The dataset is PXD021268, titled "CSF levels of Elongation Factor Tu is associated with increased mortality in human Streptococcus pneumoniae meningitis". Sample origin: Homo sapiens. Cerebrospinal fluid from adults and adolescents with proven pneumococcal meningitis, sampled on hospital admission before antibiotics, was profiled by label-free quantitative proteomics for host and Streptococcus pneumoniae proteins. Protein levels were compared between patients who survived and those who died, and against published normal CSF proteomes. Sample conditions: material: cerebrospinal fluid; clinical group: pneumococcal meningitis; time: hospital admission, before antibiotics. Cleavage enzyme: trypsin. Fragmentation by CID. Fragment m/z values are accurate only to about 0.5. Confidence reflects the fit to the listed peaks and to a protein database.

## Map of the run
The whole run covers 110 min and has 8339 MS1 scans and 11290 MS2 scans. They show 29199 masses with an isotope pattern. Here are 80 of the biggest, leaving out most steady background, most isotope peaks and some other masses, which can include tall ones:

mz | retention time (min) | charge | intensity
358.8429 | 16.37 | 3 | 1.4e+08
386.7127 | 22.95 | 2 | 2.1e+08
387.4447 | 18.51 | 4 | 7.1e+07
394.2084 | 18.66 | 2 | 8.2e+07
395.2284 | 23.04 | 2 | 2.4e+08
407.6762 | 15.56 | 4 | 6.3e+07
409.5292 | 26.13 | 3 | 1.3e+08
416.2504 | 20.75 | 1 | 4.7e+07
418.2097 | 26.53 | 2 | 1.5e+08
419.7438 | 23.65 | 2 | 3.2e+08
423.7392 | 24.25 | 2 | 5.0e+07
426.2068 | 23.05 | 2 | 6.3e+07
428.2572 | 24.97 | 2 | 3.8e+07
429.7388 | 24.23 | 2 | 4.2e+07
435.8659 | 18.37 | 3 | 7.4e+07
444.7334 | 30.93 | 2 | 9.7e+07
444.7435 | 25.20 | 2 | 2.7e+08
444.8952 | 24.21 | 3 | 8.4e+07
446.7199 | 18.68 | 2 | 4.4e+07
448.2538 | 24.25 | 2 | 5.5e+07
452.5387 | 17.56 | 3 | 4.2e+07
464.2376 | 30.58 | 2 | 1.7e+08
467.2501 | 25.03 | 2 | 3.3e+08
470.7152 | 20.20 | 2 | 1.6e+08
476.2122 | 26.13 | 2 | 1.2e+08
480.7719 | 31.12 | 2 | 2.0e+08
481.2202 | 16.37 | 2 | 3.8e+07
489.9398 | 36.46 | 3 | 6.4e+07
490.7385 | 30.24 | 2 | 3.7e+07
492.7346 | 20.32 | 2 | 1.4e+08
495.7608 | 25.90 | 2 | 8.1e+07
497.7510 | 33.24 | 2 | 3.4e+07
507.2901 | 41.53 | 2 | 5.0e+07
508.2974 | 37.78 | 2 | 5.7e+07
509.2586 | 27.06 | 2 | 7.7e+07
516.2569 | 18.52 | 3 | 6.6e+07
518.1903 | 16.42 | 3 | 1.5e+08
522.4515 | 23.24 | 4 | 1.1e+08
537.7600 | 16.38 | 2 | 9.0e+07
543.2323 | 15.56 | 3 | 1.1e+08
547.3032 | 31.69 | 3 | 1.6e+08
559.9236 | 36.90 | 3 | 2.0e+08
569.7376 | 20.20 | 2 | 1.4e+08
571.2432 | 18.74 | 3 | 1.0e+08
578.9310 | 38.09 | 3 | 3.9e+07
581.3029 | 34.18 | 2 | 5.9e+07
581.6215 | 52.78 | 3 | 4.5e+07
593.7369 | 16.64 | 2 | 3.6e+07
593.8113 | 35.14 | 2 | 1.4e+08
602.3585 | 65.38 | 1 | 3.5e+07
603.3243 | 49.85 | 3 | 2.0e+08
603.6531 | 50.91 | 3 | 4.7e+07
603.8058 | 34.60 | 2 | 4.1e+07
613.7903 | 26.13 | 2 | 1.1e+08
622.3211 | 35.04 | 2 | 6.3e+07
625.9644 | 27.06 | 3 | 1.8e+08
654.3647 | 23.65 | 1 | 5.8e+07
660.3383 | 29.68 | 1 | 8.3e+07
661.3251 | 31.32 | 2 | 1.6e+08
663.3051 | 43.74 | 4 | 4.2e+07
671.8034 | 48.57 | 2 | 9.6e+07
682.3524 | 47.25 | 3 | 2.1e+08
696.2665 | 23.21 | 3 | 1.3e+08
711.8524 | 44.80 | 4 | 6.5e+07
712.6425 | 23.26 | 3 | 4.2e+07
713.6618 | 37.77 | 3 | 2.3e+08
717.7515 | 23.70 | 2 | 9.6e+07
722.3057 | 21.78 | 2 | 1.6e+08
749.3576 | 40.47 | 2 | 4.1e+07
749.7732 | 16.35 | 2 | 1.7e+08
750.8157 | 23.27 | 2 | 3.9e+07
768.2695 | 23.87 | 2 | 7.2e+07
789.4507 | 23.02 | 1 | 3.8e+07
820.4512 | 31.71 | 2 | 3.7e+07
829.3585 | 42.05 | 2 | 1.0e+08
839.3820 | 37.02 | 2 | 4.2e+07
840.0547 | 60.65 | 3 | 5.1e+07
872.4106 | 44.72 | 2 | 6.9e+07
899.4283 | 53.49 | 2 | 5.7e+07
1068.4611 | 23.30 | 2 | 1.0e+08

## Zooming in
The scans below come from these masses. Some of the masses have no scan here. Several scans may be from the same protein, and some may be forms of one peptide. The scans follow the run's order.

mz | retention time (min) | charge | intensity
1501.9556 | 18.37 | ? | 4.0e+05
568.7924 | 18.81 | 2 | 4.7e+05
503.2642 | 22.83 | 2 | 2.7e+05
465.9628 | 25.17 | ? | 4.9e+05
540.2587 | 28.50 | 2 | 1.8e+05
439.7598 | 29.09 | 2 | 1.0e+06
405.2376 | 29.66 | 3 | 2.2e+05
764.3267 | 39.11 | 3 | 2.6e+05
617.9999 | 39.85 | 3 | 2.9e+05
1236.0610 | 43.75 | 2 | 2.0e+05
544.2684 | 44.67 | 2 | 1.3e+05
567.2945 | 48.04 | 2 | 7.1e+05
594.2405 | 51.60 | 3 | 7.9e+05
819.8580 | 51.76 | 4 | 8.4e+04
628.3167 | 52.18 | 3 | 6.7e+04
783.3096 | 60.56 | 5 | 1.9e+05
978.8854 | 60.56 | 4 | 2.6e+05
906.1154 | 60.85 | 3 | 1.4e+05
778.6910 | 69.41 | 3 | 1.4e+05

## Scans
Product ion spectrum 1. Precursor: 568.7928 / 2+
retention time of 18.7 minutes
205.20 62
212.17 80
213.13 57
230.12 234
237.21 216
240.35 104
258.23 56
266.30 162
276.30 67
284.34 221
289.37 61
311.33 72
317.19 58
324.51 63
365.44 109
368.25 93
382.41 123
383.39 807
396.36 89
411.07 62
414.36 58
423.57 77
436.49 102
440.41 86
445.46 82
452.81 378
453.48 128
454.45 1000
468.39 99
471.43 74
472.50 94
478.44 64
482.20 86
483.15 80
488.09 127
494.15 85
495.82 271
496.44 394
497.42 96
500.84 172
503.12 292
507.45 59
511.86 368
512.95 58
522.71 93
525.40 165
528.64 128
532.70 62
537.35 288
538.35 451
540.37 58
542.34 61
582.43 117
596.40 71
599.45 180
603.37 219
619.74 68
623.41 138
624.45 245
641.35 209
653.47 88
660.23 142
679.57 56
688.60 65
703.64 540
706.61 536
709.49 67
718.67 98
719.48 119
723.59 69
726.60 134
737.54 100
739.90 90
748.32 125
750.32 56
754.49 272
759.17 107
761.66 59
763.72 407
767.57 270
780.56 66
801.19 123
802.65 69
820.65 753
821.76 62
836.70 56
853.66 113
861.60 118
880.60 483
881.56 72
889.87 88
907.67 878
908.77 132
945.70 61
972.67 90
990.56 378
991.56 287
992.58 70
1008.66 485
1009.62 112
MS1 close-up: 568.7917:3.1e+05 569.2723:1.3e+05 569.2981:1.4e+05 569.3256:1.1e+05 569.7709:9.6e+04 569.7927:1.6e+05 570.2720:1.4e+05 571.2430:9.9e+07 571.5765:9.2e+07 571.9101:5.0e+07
Peak labels:
y9 2+	454.45
y9	907.67
y3	383.39
y8	820.65
y6	706.61
y7	763.72
y4	496.44
b10	990.56
y10 2+	511.86
b10 M+1	991.56
b8	754.49
b2	230.12
y2	284.34
b7	641.35
y2-H2O	266.30
b7-H2O	623.41
y9 M+1	908.77
y7 2+	382.41
b9	853.66
y4 M+1	497.42
b10-H2O	972.67
b2-H2O	212.17
y8-H2O	802.65
y6-H2O	688.60
y4-H2O	478.44
y8 2+	411.07
y8 M+1	821.76
a3	289.37
b3	317.19
Assignment: [+57.0215]-GDSGGPLIVHK
Chance of being right: 0.55
Alternatives: GD[+57.0215]SGGPLIVHK - 0.15

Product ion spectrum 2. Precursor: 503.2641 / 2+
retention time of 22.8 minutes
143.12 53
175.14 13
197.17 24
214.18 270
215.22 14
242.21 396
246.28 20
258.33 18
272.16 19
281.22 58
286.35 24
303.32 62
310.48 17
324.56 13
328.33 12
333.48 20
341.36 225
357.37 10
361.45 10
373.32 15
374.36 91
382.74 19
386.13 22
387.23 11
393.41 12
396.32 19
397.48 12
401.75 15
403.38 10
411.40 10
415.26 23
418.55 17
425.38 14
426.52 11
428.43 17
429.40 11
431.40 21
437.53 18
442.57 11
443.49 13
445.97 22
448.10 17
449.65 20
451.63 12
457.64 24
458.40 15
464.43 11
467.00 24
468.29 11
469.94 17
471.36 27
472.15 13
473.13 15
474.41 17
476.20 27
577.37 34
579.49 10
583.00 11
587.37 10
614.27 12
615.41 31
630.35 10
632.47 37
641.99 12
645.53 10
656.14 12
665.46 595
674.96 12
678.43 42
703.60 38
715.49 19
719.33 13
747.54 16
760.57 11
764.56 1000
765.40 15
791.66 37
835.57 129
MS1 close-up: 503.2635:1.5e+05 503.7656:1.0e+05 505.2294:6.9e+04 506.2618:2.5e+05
Peak labels:
y7	764.56
y6	665.46
b2	242.21
a2	214.18
b3	341.36
y8	835.57
y4	374.36
y3	303.32
b6	703.60
b5	632.47
b5-NH3	615.41
y3-NH3	286.35
y7 M+1	765.40
Assignment: [+57.0215]-LAVYQAGAR
Chance of being right: 0.80

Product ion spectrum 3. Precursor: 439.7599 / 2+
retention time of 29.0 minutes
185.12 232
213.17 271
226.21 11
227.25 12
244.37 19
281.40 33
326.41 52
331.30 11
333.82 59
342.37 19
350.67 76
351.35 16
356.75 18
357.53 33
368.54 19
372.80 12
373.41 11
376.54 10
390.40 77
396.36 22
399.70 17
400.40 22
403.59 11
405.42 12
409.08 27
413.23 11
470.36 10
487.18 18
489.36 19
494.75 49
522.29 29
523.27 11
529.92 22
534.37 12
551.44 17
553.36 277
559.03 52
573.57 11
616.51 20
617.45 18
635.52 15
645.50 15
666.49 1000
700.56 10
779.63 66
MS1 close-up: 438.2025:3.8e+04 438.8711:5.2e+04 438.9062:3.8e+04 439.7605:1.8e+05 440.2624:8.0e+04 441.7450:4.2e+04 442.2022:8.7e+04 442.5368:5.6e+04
Peak labels:
y6	666.49
b2	213.17
a2	185.12
y6 2+	333.82
y3	357.53
b5	522.29
b4	409.08
b5 M+1	523.27
Assignment: DPPVLIPK
Chance of being right: 0.95

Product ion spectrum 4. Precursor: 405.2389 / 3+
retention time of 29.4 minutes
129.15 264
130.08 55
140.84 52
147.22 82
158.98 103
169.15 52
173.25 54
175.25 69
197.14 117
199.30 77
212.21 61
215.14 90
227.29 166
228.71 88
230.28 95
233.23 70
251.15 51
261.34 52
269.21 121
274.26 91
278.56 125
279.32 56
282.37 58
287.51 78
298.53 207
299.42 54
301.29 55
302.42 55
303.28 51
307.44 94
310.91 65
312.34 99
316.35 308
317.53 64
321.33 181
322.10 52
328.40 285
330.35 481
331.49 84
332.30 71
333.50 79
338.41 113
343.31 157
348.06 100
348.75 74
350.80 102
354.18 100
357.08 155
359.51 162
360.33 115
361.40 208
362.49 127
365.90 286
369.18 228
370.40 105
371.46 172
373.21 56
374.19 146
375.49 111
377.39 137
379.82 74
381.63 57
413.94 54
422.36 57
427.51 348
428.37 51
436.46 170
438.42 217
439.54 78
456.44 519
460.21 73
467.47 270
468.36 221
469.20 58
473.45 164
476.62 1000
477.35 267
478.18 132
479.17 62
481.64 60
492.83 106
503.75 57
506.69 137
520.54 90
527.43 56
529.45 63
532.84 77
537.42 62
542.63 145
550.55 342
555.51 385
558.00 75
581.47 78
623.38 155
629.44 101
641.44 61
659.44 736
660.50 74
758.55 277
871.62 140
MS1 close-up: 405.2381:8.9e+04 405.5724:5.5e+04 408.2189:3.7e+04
Peak labels:
y5	659.44
b8 2+	456.44
y5 2+	330.35
b5	555.51
y6 2+	365.90
b6 2+ or b3	371.46
y4	473.45
a3 or y3-NH3	343.31
b5 2+	278.56
a2	230.28
y1	147.22
y5 M+1	660.50
y7 2+	422.36
Assignment: EKLIAE[+57.0215]LGRK
Chance of being right: 0.90

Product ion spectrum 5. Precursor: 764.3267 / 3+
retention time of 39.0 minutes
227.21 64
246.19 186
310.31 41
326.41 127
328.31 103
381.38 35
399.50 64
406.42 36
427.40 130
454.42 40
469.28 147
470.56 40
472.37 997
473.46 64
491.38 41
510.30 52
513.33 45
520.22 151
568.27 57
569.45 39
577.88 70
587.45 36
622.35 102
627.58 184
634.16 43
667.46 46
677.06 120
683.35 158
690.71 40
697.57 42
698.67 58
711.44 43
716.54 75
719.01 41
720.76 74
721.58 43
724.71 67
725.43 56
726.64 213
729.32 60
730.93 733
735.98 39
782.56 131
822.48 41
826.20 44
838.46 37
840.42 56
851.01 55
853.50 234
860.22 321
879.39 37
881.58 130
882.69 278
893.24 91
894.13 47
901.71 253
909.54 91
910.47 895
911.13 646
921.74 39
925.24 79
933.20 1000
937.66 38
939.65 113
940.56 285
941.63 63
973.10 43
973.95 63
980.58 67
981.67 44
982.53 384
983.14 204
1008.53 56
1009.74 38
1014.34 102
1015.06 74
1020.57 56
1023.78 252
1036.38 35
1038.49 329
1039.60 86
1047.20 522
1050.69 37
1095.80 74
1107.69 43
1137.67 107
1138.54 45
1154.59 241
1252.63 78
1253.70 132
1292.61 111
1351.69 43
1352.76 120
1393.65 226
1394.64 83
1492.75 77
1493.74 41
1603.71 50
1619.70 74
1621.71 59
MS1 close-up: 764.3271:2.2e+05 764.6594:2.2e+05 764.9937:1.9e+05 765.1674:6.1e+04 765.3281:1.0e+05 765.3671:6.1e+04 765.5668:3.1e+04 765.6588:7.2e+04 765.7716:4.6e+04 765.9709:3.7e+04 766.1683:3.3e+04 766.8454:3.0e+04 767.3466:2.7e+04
Peak labels: no ion series assigned
Assignment: unidentified

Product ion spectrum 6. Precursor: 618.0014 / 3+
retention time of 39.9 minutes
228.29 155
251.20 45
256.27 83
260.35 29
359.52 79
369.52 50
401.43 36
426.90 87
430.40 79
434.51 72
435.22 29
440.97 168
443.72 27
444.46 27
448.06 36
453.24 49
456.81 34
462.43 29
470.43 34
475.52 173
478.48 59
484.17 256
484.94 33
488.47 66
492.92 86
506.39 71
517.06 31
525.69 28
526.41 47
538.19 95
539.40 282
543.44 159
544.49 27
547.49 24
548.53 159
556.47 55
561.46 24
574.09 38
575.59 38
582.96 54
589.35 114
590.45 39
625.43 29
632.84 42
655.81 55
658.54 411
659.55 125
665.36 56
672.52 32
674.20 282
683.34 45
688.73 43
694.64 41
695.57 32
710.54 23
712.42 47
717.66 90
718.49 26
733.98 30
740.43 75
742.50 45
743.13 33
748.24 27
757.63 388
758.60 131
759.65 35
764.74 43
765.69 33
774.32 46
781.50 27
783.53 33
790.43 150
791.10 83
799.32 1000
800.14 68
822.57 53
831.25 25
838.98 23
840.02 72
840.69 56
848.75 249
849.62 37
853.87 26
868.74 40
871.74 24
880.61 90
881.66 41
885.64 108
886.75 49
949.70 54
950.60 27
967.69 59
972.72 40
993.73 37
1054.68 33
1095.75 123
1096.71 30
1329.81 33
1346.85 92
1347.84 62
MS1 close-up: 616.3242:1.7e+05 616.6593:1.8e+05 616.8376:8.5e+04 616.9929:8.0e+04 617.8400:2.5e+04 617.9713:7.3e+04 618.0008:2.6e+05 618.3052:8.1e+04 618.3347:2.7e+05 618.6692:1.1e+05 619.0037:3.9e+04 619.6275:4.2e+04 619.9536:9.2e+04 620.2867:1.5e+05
Peak labels:
y14 2+	799.32
y6	658.54
y7	757.63
b9-H2O 2+	539.40
y12 2+	674.20
b8 2+	484.17
y15 2+	848.75
b8-H2O 2+	475.52
b7 2+	440.97
b9 2+	548.53
y5	543.44
a2	228.29
y7 M+1	758.60
y6 M+1	659.55
b9	1095.75
y8	885.64
y12	1346.85
b6	717.66
b7	880.61
b2	256.27
y4	430.40
b4	506.39
y12 M+1	1347.84
b8	967.69
y8 M+1	886.75
y13 2+	742.50
b7 M+1	881.66
y9	972.72
b9 M+1	1096.71
y11 2+	625.43
y2	260.35
y5 M+1	544.49
b6 M+1	718.49
Assignment: [+57.0215]-VVLHPNYSQVDIGLIK
Chance of being right: 0.80

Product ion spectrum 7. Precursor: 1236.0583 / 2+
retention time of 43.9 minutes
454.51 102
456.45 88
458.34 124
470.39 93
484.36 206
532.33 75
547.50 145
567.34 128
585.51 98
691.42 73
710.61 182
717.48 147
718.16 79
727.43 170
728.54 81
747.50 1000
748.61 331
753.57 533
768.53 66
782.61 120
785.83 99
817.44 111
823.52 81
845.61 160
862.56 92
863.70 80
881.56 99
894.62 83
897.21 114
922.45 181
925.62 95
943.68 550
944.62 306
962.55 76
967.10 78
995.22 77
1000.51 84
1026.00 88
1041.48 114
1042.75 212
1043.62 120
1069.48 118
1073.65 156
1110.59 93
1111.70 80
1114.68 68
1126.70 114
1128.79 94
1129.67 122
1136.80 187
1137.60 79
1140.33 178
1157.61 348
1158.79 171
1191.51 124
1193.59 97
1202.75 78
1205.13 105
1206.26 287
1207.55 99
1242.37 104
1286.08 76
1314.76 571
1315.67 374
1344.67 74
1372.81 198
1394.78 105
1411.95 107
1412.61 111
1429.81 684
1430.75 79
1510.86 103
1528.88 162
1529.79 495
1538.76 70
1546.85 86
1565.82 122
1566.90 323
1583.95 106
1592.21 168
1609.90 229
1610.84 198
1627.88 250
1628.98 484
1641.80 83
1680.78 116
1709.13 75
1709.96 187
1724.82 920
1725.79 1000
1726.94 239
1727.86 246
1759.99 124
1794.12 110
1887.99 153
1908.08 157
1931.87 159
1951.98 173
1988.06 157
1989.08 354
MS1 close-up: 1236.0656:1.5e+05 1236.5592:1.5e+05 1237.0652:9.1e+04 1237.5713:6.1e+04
Peak labels:
y6	747.50
b15 M+1	1725.79
b15	1724.82
y12	1429.81
y11	1314.76
b8	943.68
y11 M+1	1315.67
b10	1157.61
y6 M+1	748.61
b8 M+1	944.62
y14	1627.88
y15 M+1	1727.86
y15	1726.94
b14	1609.90
b9	1042.75
b4	484.36
y15-NH3	1709.96
b10 M+1	1158.79
b6-H2O	727.43
y13	1528.88
y17	1988.06
a6	717.48
b5-H2O	567.34
a10	1129.67
b9 M+1	1043.62
y13-H2O	1510.86
b5	585.51
b8-H2O	925.62
y9	1128.79
y9-H2O	1110.59
y7	862.56
a4	456.45
b6-H2O M+1	728.54
y12 M+1	1430.75
b17-H2O 2+	967.10
y15-H2O	1709.13
Assignment: [+57.0215]-TPEVTC[+57.0215]VVVDVSHEDPEVQFK
Chance of being right: 0.50
Alternatives: TPE[+57.0215]VTC[+57.0215]VVVDVSHEDPEVQFK - 0.20

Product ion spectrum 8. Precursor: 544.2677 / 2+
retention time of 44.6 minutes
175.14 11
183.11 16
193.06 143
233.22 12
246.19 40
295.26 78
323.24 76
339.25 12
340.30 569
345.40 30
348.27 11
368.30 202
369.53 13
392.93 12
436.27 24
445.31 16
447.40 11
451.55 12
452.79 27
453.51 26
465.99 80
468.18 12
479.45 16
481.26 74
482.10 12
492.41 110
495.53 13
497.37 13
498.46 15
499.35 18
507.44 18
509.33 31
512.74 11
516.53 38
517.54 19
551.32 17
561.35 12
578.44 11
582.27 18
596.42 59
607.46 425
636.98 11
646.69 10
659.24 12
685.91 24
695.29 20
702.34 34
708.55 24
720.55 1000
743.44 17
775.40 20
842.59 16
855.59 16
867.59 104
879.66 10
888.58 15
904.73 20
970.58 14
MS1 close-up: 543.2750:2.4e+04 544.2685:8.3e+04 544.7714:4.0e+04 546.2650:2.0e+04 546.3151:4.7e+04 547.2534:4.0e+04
Peak labels:
y6	720.55
a2	340.30
y5	607.46
b2	368.30
a1	193.06
y4	492.41
y7	867.59
y5-H2O 2+	295.26
b3	481.26
b4	596.42
y2	246.19
y3	345.40
a3	453.51
b3 M+1	482.10
Assignment: [+57.0215]-YFIDFVAR
Chance of being right: 0.85

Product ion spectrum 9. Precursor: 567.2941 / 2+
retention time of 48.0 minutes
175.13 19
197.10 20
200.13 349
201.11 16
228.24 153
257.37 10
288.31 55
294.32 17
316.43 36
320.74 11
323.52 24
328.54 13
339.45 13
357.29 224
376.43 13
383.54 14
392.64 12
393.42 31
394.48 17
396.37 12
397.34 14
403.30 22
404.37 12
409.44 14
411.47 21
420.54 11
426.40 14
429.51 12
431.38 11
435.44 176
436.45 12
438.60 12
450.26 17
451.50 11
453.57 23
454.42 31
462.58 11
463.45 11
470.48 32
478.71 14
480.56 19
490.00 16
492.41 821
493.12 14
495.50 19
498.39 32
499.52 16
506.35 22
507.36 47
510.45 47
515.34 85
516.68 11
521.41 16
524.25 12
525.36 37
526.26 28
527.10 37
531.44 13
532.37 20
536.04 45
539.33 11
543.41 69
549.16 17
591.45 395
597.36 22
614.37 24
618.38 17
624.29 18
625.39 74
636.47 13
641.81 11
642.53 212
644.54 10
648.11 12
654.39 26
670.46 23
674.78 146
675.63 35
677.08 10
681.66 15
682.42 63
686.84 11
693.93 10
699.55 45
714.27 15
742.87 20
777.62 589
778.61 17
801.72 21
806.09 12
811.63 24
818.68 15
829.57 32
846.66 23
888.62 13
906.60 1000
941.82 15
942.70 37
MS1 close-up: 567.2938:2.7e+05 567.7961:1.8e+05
Peak labels:
y7	906.60
y4	492.41
y6	777.62
y5	591.45
a2	200.13
b3	357.29
b5	642.53
y3	435.44
b2	228.24
a4	515.34
b4	543.41
y2	288.31
y8 2+	510.45
b6	699.55
b4-H2O	525.36
b7	846.66
y6 M+1	778.61
y3 M+1	436.45
Assignment: [+57.0215]-GLEWVGFIR
Chance of being right: 0.75

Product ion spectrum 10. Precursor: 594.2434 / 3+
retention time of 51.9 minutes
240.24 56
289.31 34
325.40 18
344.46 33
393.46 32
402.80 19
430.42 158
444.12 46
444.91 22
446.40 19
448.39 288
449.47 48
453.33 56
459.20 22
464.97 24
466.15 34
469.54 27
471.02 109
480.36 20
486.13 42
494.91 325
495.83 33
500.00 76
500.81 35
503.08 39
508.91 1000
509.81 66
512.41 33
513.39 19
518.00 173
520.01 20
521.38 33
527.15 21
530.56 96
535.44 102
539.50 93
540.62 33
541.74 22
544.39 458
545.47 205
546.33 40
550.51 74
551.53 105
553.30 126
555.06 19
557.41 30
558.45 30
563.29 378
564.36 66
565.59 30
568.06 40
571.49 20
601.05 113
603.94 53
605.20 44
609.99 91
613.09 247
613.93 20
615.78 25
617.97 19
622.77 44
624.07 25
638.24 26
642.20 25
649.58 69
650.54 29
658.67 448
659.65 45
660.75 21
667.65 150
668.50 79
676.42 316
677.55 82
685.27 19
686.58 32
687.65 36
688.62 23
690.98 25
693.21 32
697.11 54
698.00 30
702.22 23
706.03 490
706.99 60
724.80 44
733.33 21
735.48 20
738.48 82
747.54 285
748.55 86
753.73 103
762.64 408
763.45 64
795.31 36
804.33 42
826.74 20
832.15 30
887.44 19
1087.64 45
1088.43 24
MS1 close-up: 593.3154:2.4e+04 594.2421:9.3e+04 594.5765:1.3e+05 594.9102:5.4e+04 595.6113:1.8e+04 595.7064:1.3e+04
Peak labels: no ion series assigned
Assignment: none found

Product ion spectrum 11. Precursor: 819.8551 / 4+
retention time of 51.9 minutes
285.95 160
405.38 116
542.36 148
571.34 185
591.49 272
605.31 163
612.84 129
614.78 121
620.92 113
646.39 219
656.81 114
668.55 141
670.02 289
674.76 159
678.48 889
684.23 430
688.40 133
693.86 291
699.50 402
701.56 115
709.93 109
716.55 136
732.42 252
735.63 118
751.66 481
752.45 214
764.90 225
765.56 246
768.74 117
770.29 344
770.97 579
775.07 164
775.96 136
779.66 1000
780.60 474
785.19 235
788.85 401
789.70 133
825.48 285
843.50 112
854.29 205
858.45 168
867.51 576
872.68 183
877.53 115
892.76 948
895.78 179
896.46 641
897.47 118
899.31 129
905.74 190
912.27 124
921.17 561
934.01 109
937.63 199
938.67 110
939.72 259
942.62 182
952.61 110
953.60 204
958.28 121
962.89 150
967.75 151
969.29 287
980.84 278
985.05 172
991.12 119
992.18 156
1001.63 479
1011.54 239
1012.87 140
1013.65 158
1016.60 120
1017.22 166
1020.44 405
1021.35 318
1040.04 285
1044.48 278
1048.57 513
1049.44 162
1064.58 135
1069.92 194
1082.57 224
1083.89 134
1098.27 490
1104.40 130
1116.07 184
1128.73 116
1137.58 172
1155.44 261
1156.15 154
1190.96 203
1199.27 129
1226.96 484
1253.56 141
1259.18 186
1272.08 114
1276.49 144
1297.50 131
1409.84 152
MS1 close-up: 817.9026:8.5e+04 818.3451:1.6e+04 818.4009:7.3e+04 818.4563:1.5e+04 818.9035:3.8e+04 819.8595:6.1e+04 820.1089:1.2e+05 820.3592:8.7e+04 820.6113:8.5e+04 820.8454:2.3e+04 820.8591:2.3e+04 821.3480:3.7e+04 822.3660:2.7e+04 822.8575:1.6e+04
Peak labels:
b14 2+	892.76
y5	678.48
y7	896.46
b20 3+	770.97
b23 3+	867.51
b15 2+	921.17
b18 2+	1048.57
b19 2+	1098.27
b22 2+	1226.96
b18 3+	699.50
y6	825.48
y4 or y10 2+	591.49
y9	1082.57
y18 2+	1017.22
y9-H2O	1064.58
y7 M+1	897.47
y3	405.38
Assignment: DGWHSWPIAH[+57.0215]QWPQGPSAVDAAFSWEEK
Chance of being right: 0.35
Alternatives: DGWH[+57.0215]SWPIAHQWPQGPSAVDAAFSWEEK - 0.20; [+57.0215]-DGWHSWPIAHQWPQGPSAVDAAFSWEEK - 0.10; D[+57.0215]GWHSWPIAHQWPQGPSAVDAAFSWEEK - 0.05

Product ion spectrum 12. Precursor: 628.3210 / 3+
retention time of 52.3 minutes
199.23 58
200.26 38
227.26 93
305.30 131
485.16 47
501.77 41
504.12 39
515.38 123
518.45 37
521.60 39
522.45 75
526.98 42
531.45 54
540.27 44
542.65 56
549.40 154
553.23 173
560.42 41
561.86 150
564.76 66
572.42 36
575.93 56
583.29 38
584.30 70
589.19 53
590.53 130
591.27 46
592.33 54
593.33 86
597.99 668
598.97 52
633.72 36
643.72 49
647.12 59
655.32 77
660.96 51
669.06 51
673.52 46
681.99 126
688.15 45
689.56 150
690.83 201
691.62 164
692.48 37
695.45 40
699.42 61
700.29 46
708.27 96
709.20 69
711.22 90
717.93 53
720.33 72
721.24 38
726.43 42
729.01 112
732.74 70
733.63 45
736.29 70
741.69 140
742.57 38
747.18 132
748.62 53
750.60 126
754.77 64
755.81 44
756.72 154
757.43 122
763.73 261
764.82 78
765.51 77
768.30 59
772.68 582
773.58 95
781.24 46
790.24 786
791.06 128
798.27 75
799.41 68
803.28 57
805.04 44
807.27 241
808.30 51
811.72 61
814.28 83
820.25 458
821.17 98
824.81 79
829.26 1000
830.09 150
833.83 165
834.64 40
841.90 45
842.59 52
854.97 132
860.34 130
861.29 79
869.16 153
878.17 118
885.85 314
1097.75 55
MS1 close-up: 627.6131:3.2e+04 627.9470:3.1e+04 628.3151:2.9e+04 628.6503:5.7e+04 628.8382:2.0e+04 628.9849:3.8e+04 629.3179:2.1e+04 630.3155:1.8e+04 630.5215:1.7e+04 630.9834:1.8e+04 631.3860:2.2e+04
Peak labels:
y16 2+	829.26
b15 2+	790.24
b11 2+	597.99
y15 2+	772.68
y16-H2O 2+	820.25
y17 2+	885.85
y15-H2O 2+	763.73
y14 2+	690.83
b16 2+	833.83
y11 2+	549.40
b17 2+	869.16
y7	689.56
y3	305.30
y6	590.53
b17-H2O 2+	860.34
y14-H2O 2+	681.99
b2	227.26
y11	1097.75
y8	842.59
b6	673.52
Assignment: LLIYAVLPTGDVIGDSAK with a potassium ion in place of a proton (+37.956 Da); the site is not settled
Chance of being right: 0.90

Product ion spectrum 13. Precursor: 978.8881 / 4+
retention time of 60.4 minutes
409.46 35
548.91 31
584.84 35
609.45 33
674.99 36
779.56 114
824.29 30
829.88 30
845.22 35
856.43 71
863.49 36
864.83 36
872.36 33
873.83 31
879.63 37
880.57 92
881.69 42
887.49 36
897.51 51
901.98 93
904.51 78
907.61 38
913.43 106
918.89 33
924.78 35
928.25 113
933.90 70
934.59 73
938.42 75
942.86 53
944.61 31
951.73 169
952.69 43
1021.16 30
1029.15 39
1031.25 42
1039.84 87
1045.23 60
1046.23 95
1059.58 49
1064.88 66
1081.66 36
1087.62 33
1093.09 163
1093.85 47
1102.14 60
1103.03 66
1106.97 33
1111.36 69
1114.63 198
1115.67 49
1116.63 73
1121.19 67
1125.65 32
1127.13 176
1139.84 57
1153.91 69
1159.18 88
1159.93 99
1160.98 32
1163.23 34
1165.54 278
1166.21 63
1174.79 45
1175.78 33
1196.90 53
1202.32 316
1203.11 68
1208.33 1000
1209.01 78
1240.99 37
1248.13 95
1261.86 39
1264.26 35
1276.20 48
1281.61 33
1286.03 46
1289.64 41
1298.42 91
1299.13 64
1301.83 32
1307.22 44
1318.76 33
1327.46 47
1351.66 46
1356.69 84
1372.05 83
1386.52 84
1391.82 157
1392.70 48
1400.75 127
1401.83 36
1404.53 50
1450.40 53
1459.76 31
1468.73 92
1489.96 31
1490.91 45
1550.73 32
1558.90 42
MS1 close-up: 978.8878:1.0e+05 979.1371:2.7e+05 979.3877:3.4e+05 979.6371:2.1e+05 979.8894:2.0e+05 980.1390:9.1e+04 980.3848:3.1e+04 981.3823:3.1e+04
Peak labels:
y32 3+	1208.33
y32-H2O 3+ or y32-NH3 3+	1202.32
y10	1114.63
y9	951.73
y29 3+	1093.09
y7	779.56
y8	880.57
b23-H2O 2+ or b23-NH3 2+	1298.42
y28 3+	1039.84
y10 M+1	1115.67
y20 2+	1174.79
y9 M+1	952.69
y8 M+1	881.69
y5	609.45
y17 2+	1021.16
Assignment: YQEDTC[+57.0215]YGDAGSAFAVHDLEEDTWYATGILSFDK, carrying a potassium ion in place of a proton (+37.956 Da) at an undetermined site
Chance of being right: 0.90

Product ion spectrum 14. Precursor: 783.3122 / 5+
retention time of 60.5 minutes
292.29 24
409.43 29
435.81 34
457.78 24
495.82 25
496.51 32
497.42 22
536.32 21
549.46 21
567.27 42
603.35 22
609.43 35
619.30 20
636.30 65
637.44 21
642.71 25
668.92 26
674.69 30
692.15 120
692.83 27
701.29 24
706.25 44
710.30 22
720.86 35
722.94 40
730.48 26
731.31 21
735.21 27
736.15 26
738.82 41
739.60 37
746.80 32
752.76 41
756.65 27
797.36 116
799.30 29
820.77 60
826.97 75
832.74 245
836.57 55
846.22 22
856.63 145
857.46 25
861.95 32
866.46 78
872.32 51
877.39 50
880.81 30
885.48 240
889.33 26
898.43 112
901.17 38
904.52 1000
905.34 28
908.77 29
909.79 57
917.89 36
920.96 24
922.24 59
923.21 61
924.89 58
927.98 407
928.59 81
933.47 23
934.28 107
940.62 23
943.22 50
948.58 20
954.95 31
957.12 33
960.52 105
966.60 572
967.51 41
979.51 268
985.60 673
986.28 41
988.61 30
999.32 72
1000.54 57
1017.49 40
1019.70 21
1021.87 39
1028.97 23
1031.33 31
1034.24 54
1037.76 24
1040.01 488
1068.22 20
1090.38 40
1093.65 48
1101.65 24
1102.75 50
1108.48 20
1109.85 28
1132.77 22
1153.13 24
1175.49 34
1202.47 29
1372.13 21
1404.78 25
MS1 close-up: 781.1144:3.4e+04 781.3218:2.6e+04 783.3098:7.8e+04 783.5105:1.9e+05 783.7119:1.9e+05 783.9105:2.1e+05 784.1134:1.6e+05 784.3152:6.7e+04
Peak labels:
y24 3+	904.52
y27 3+	985.60
y25 3+ or b17-H2O 2+	927.98
y27-H2O 3+ or y27-NH3 3+	979.51
y21 3+	832.74
y23 3+	885.48
b6	797.36
y24-H2O 3+ or y24-NH3 3+	898.43
b8	1017.49
b4	536.32
b5-H2O	619.30
Assignment: YQEDTC[+57.0215]YGDAGSAFAVHDLEEDTWYATGILSFDK with a potassium ion in place of a proton (+37.956 Da) (unlocalised)
Chance of being right: 0.40

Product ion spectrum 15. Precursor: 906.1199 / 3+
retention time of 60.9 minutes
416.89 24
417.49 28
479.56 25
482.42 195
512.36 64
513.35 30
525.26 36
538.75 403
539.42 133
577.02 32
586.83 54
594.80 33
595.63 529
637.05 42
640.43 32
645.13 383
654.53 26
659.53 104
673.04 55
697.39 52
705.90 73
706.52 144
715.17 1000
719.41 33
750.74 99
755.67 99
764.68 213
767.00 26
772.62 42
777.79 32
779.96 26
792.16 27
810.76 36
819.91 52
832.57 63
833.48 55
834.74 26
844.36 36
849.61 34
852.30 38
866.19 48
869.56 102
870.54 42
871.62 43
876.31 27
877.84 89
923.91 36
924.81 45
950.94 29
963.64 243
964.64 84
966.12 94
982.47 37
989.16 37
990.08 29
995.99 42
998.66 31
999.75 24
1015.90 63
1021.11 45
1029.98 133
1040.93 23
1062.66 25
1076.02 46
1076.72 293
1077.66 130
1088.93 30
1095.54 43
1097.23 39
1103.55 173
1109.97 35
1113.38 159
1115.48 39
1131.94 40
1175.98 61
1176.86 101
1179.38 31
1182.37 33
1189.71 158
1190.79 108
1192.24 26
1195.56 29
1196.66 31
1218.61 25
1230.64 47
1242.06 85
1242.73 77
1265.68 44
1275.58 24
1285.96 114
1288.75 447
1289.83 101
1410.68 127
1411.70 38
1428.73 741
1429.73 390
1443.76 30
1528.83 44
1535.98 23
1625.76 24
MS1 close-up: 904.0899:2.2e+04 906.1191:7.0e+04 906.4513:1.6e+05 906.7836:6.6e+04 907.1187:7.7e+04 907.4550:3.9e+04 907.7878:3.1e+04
Peak labels:
y12 2+	715.17
y12	1428.73
b9 2+	595.63
b10	1288.75
b8 2+	538.75
y12 M+1	1429.73
b10 2+	645.13
b8	1076.72
b7	963.64
y13 2+	764.68
b7 2+	482.42
b18 2+	1103.55
b9	1189.71
b17 2+	1029.98
b8 M+1	1077.66
y12-H2O	1410.68
b21 2+	1285.96
b9 M+1	1190.79
y5	659.53
y7-NH3	869.56
b10 M+1	1289.83
b19 2+	1176.86
y15 2+	877.84
b20 2+	1242.06
b7 M+1	964.64
y4	512.36
b6	832.57
y10	1230.64
y7-NH3 M+1	870.54
y6	772.62
y12-H2O M+1	1411.70
b5	719.41
Assignment: [+57.0215]-FNRPFLMIIVPTDTQNIFFMSK
Chance of being right: 0.60

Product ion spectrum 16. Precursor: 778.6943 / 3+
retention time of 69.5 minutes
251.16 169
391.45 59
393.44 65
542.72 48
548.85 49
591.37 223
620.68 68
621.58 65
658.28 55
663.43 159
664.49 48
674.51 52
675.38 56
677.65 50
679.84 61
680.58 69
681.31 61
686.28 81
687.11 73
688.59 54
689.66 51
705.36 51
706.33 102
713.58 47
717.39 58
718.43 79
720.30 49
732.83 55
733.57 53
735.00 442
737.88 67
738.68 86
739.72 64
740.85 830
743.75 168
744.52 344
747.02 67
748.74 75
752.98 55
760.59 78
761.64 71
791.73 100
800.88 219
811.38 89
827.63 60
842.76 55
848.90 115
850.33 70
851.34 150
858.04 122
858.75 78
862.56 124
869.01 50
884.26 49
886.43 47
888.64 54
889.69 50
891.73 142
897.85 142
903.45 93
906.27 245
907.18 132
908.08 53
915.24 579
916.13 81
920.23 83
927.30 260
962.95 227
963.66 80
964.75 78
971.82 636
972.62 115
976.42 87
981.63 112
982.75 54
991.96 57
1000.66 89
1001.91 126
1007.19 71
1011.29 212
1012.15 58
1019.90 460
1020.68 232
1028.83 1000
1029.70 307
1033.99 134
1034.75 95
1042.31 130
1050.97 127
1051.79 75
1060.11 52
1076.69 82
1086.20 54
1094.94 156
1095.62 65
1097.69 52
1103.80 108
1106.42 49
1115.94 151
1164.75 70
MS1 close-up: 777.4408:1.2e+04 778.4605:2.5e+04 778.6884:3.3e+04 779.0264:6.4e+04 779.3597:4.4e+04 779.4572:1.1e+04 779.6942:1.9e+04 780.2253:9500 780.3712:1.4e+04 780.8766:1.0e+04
Peak labels: no ion series assigned
Assignment: no peptide assigned

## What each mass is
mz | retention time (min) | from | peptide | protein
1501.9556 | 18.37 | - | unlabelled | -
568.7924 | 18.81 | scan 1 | [+57.0215]-GDSGGPLIVHK (uncertain) | CFB, if the peptide is right
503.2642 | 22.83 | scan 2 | [+57.0215]-LAVYQAGAR (uncertain) | APOE, if the peptide is right
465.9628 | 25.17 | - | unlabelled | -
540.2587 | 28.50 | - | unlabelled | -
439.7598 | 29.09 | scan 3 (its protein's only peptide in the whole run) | DPPVLIPK | MEGF10 (rests on one peptide)
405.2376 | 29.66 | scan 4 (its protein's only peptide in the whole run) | EKLIAE[+57.0215]LGRK | CEP290 (rests on one peptide)
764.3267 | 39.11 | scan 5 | unlabelled | -
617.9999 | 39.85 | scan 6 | [+57.0215]-VVLHPNYSQVDIGLIK (uncertain) | HP, if the peptide is right
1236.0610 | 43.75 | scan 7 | [+57.0215]-TPEVTC[+57.0215]VVVDVSHEDPEVQFK (uncertain) | IGHG3, if the peptide is right
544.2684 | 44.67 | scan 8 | [+57.0215]-YFIDFVAR | KNG1
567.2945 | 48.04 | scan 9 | [+57.0215]-GLEWVGFIR (uncertain) | IGHV3-49, if the peptide is right
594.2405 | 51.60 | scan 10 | unlabelled | -
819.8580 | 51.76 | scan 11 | DGWHSWPIAH[+57.0215]QWPQGPSAVDAAFSWEEK (only a guess) | HPX, if the peptide is right
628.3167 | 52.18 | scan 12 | LLIYAVLPTGDVIGDSAK + a potassium ion in place of a proton (+37.956 Da) (site open) | A2M
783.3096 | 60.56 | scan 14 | YQEDTC[+57.0215]YGDAGSAFAVHDLEEDTWYATGILSFDK + a potassium ion in place of a proton (+37.956 Da) (site open) (only a guess) | HP, if the peptide is right
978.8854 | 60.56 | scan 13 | YQEDTC[+57.0215]YGDAGSAFAVHDLEEDTWYATGILSFDK + a potassium ion in place of a proton (+37.956 Da) (site open) | HP
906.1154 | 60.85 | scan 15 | [+57.0215]-FNRPFLMIIVPTDTQNIFFMSK (uncertain) | SERPINA3, if the peptide is right
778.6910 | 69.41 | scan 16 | unlabelled | -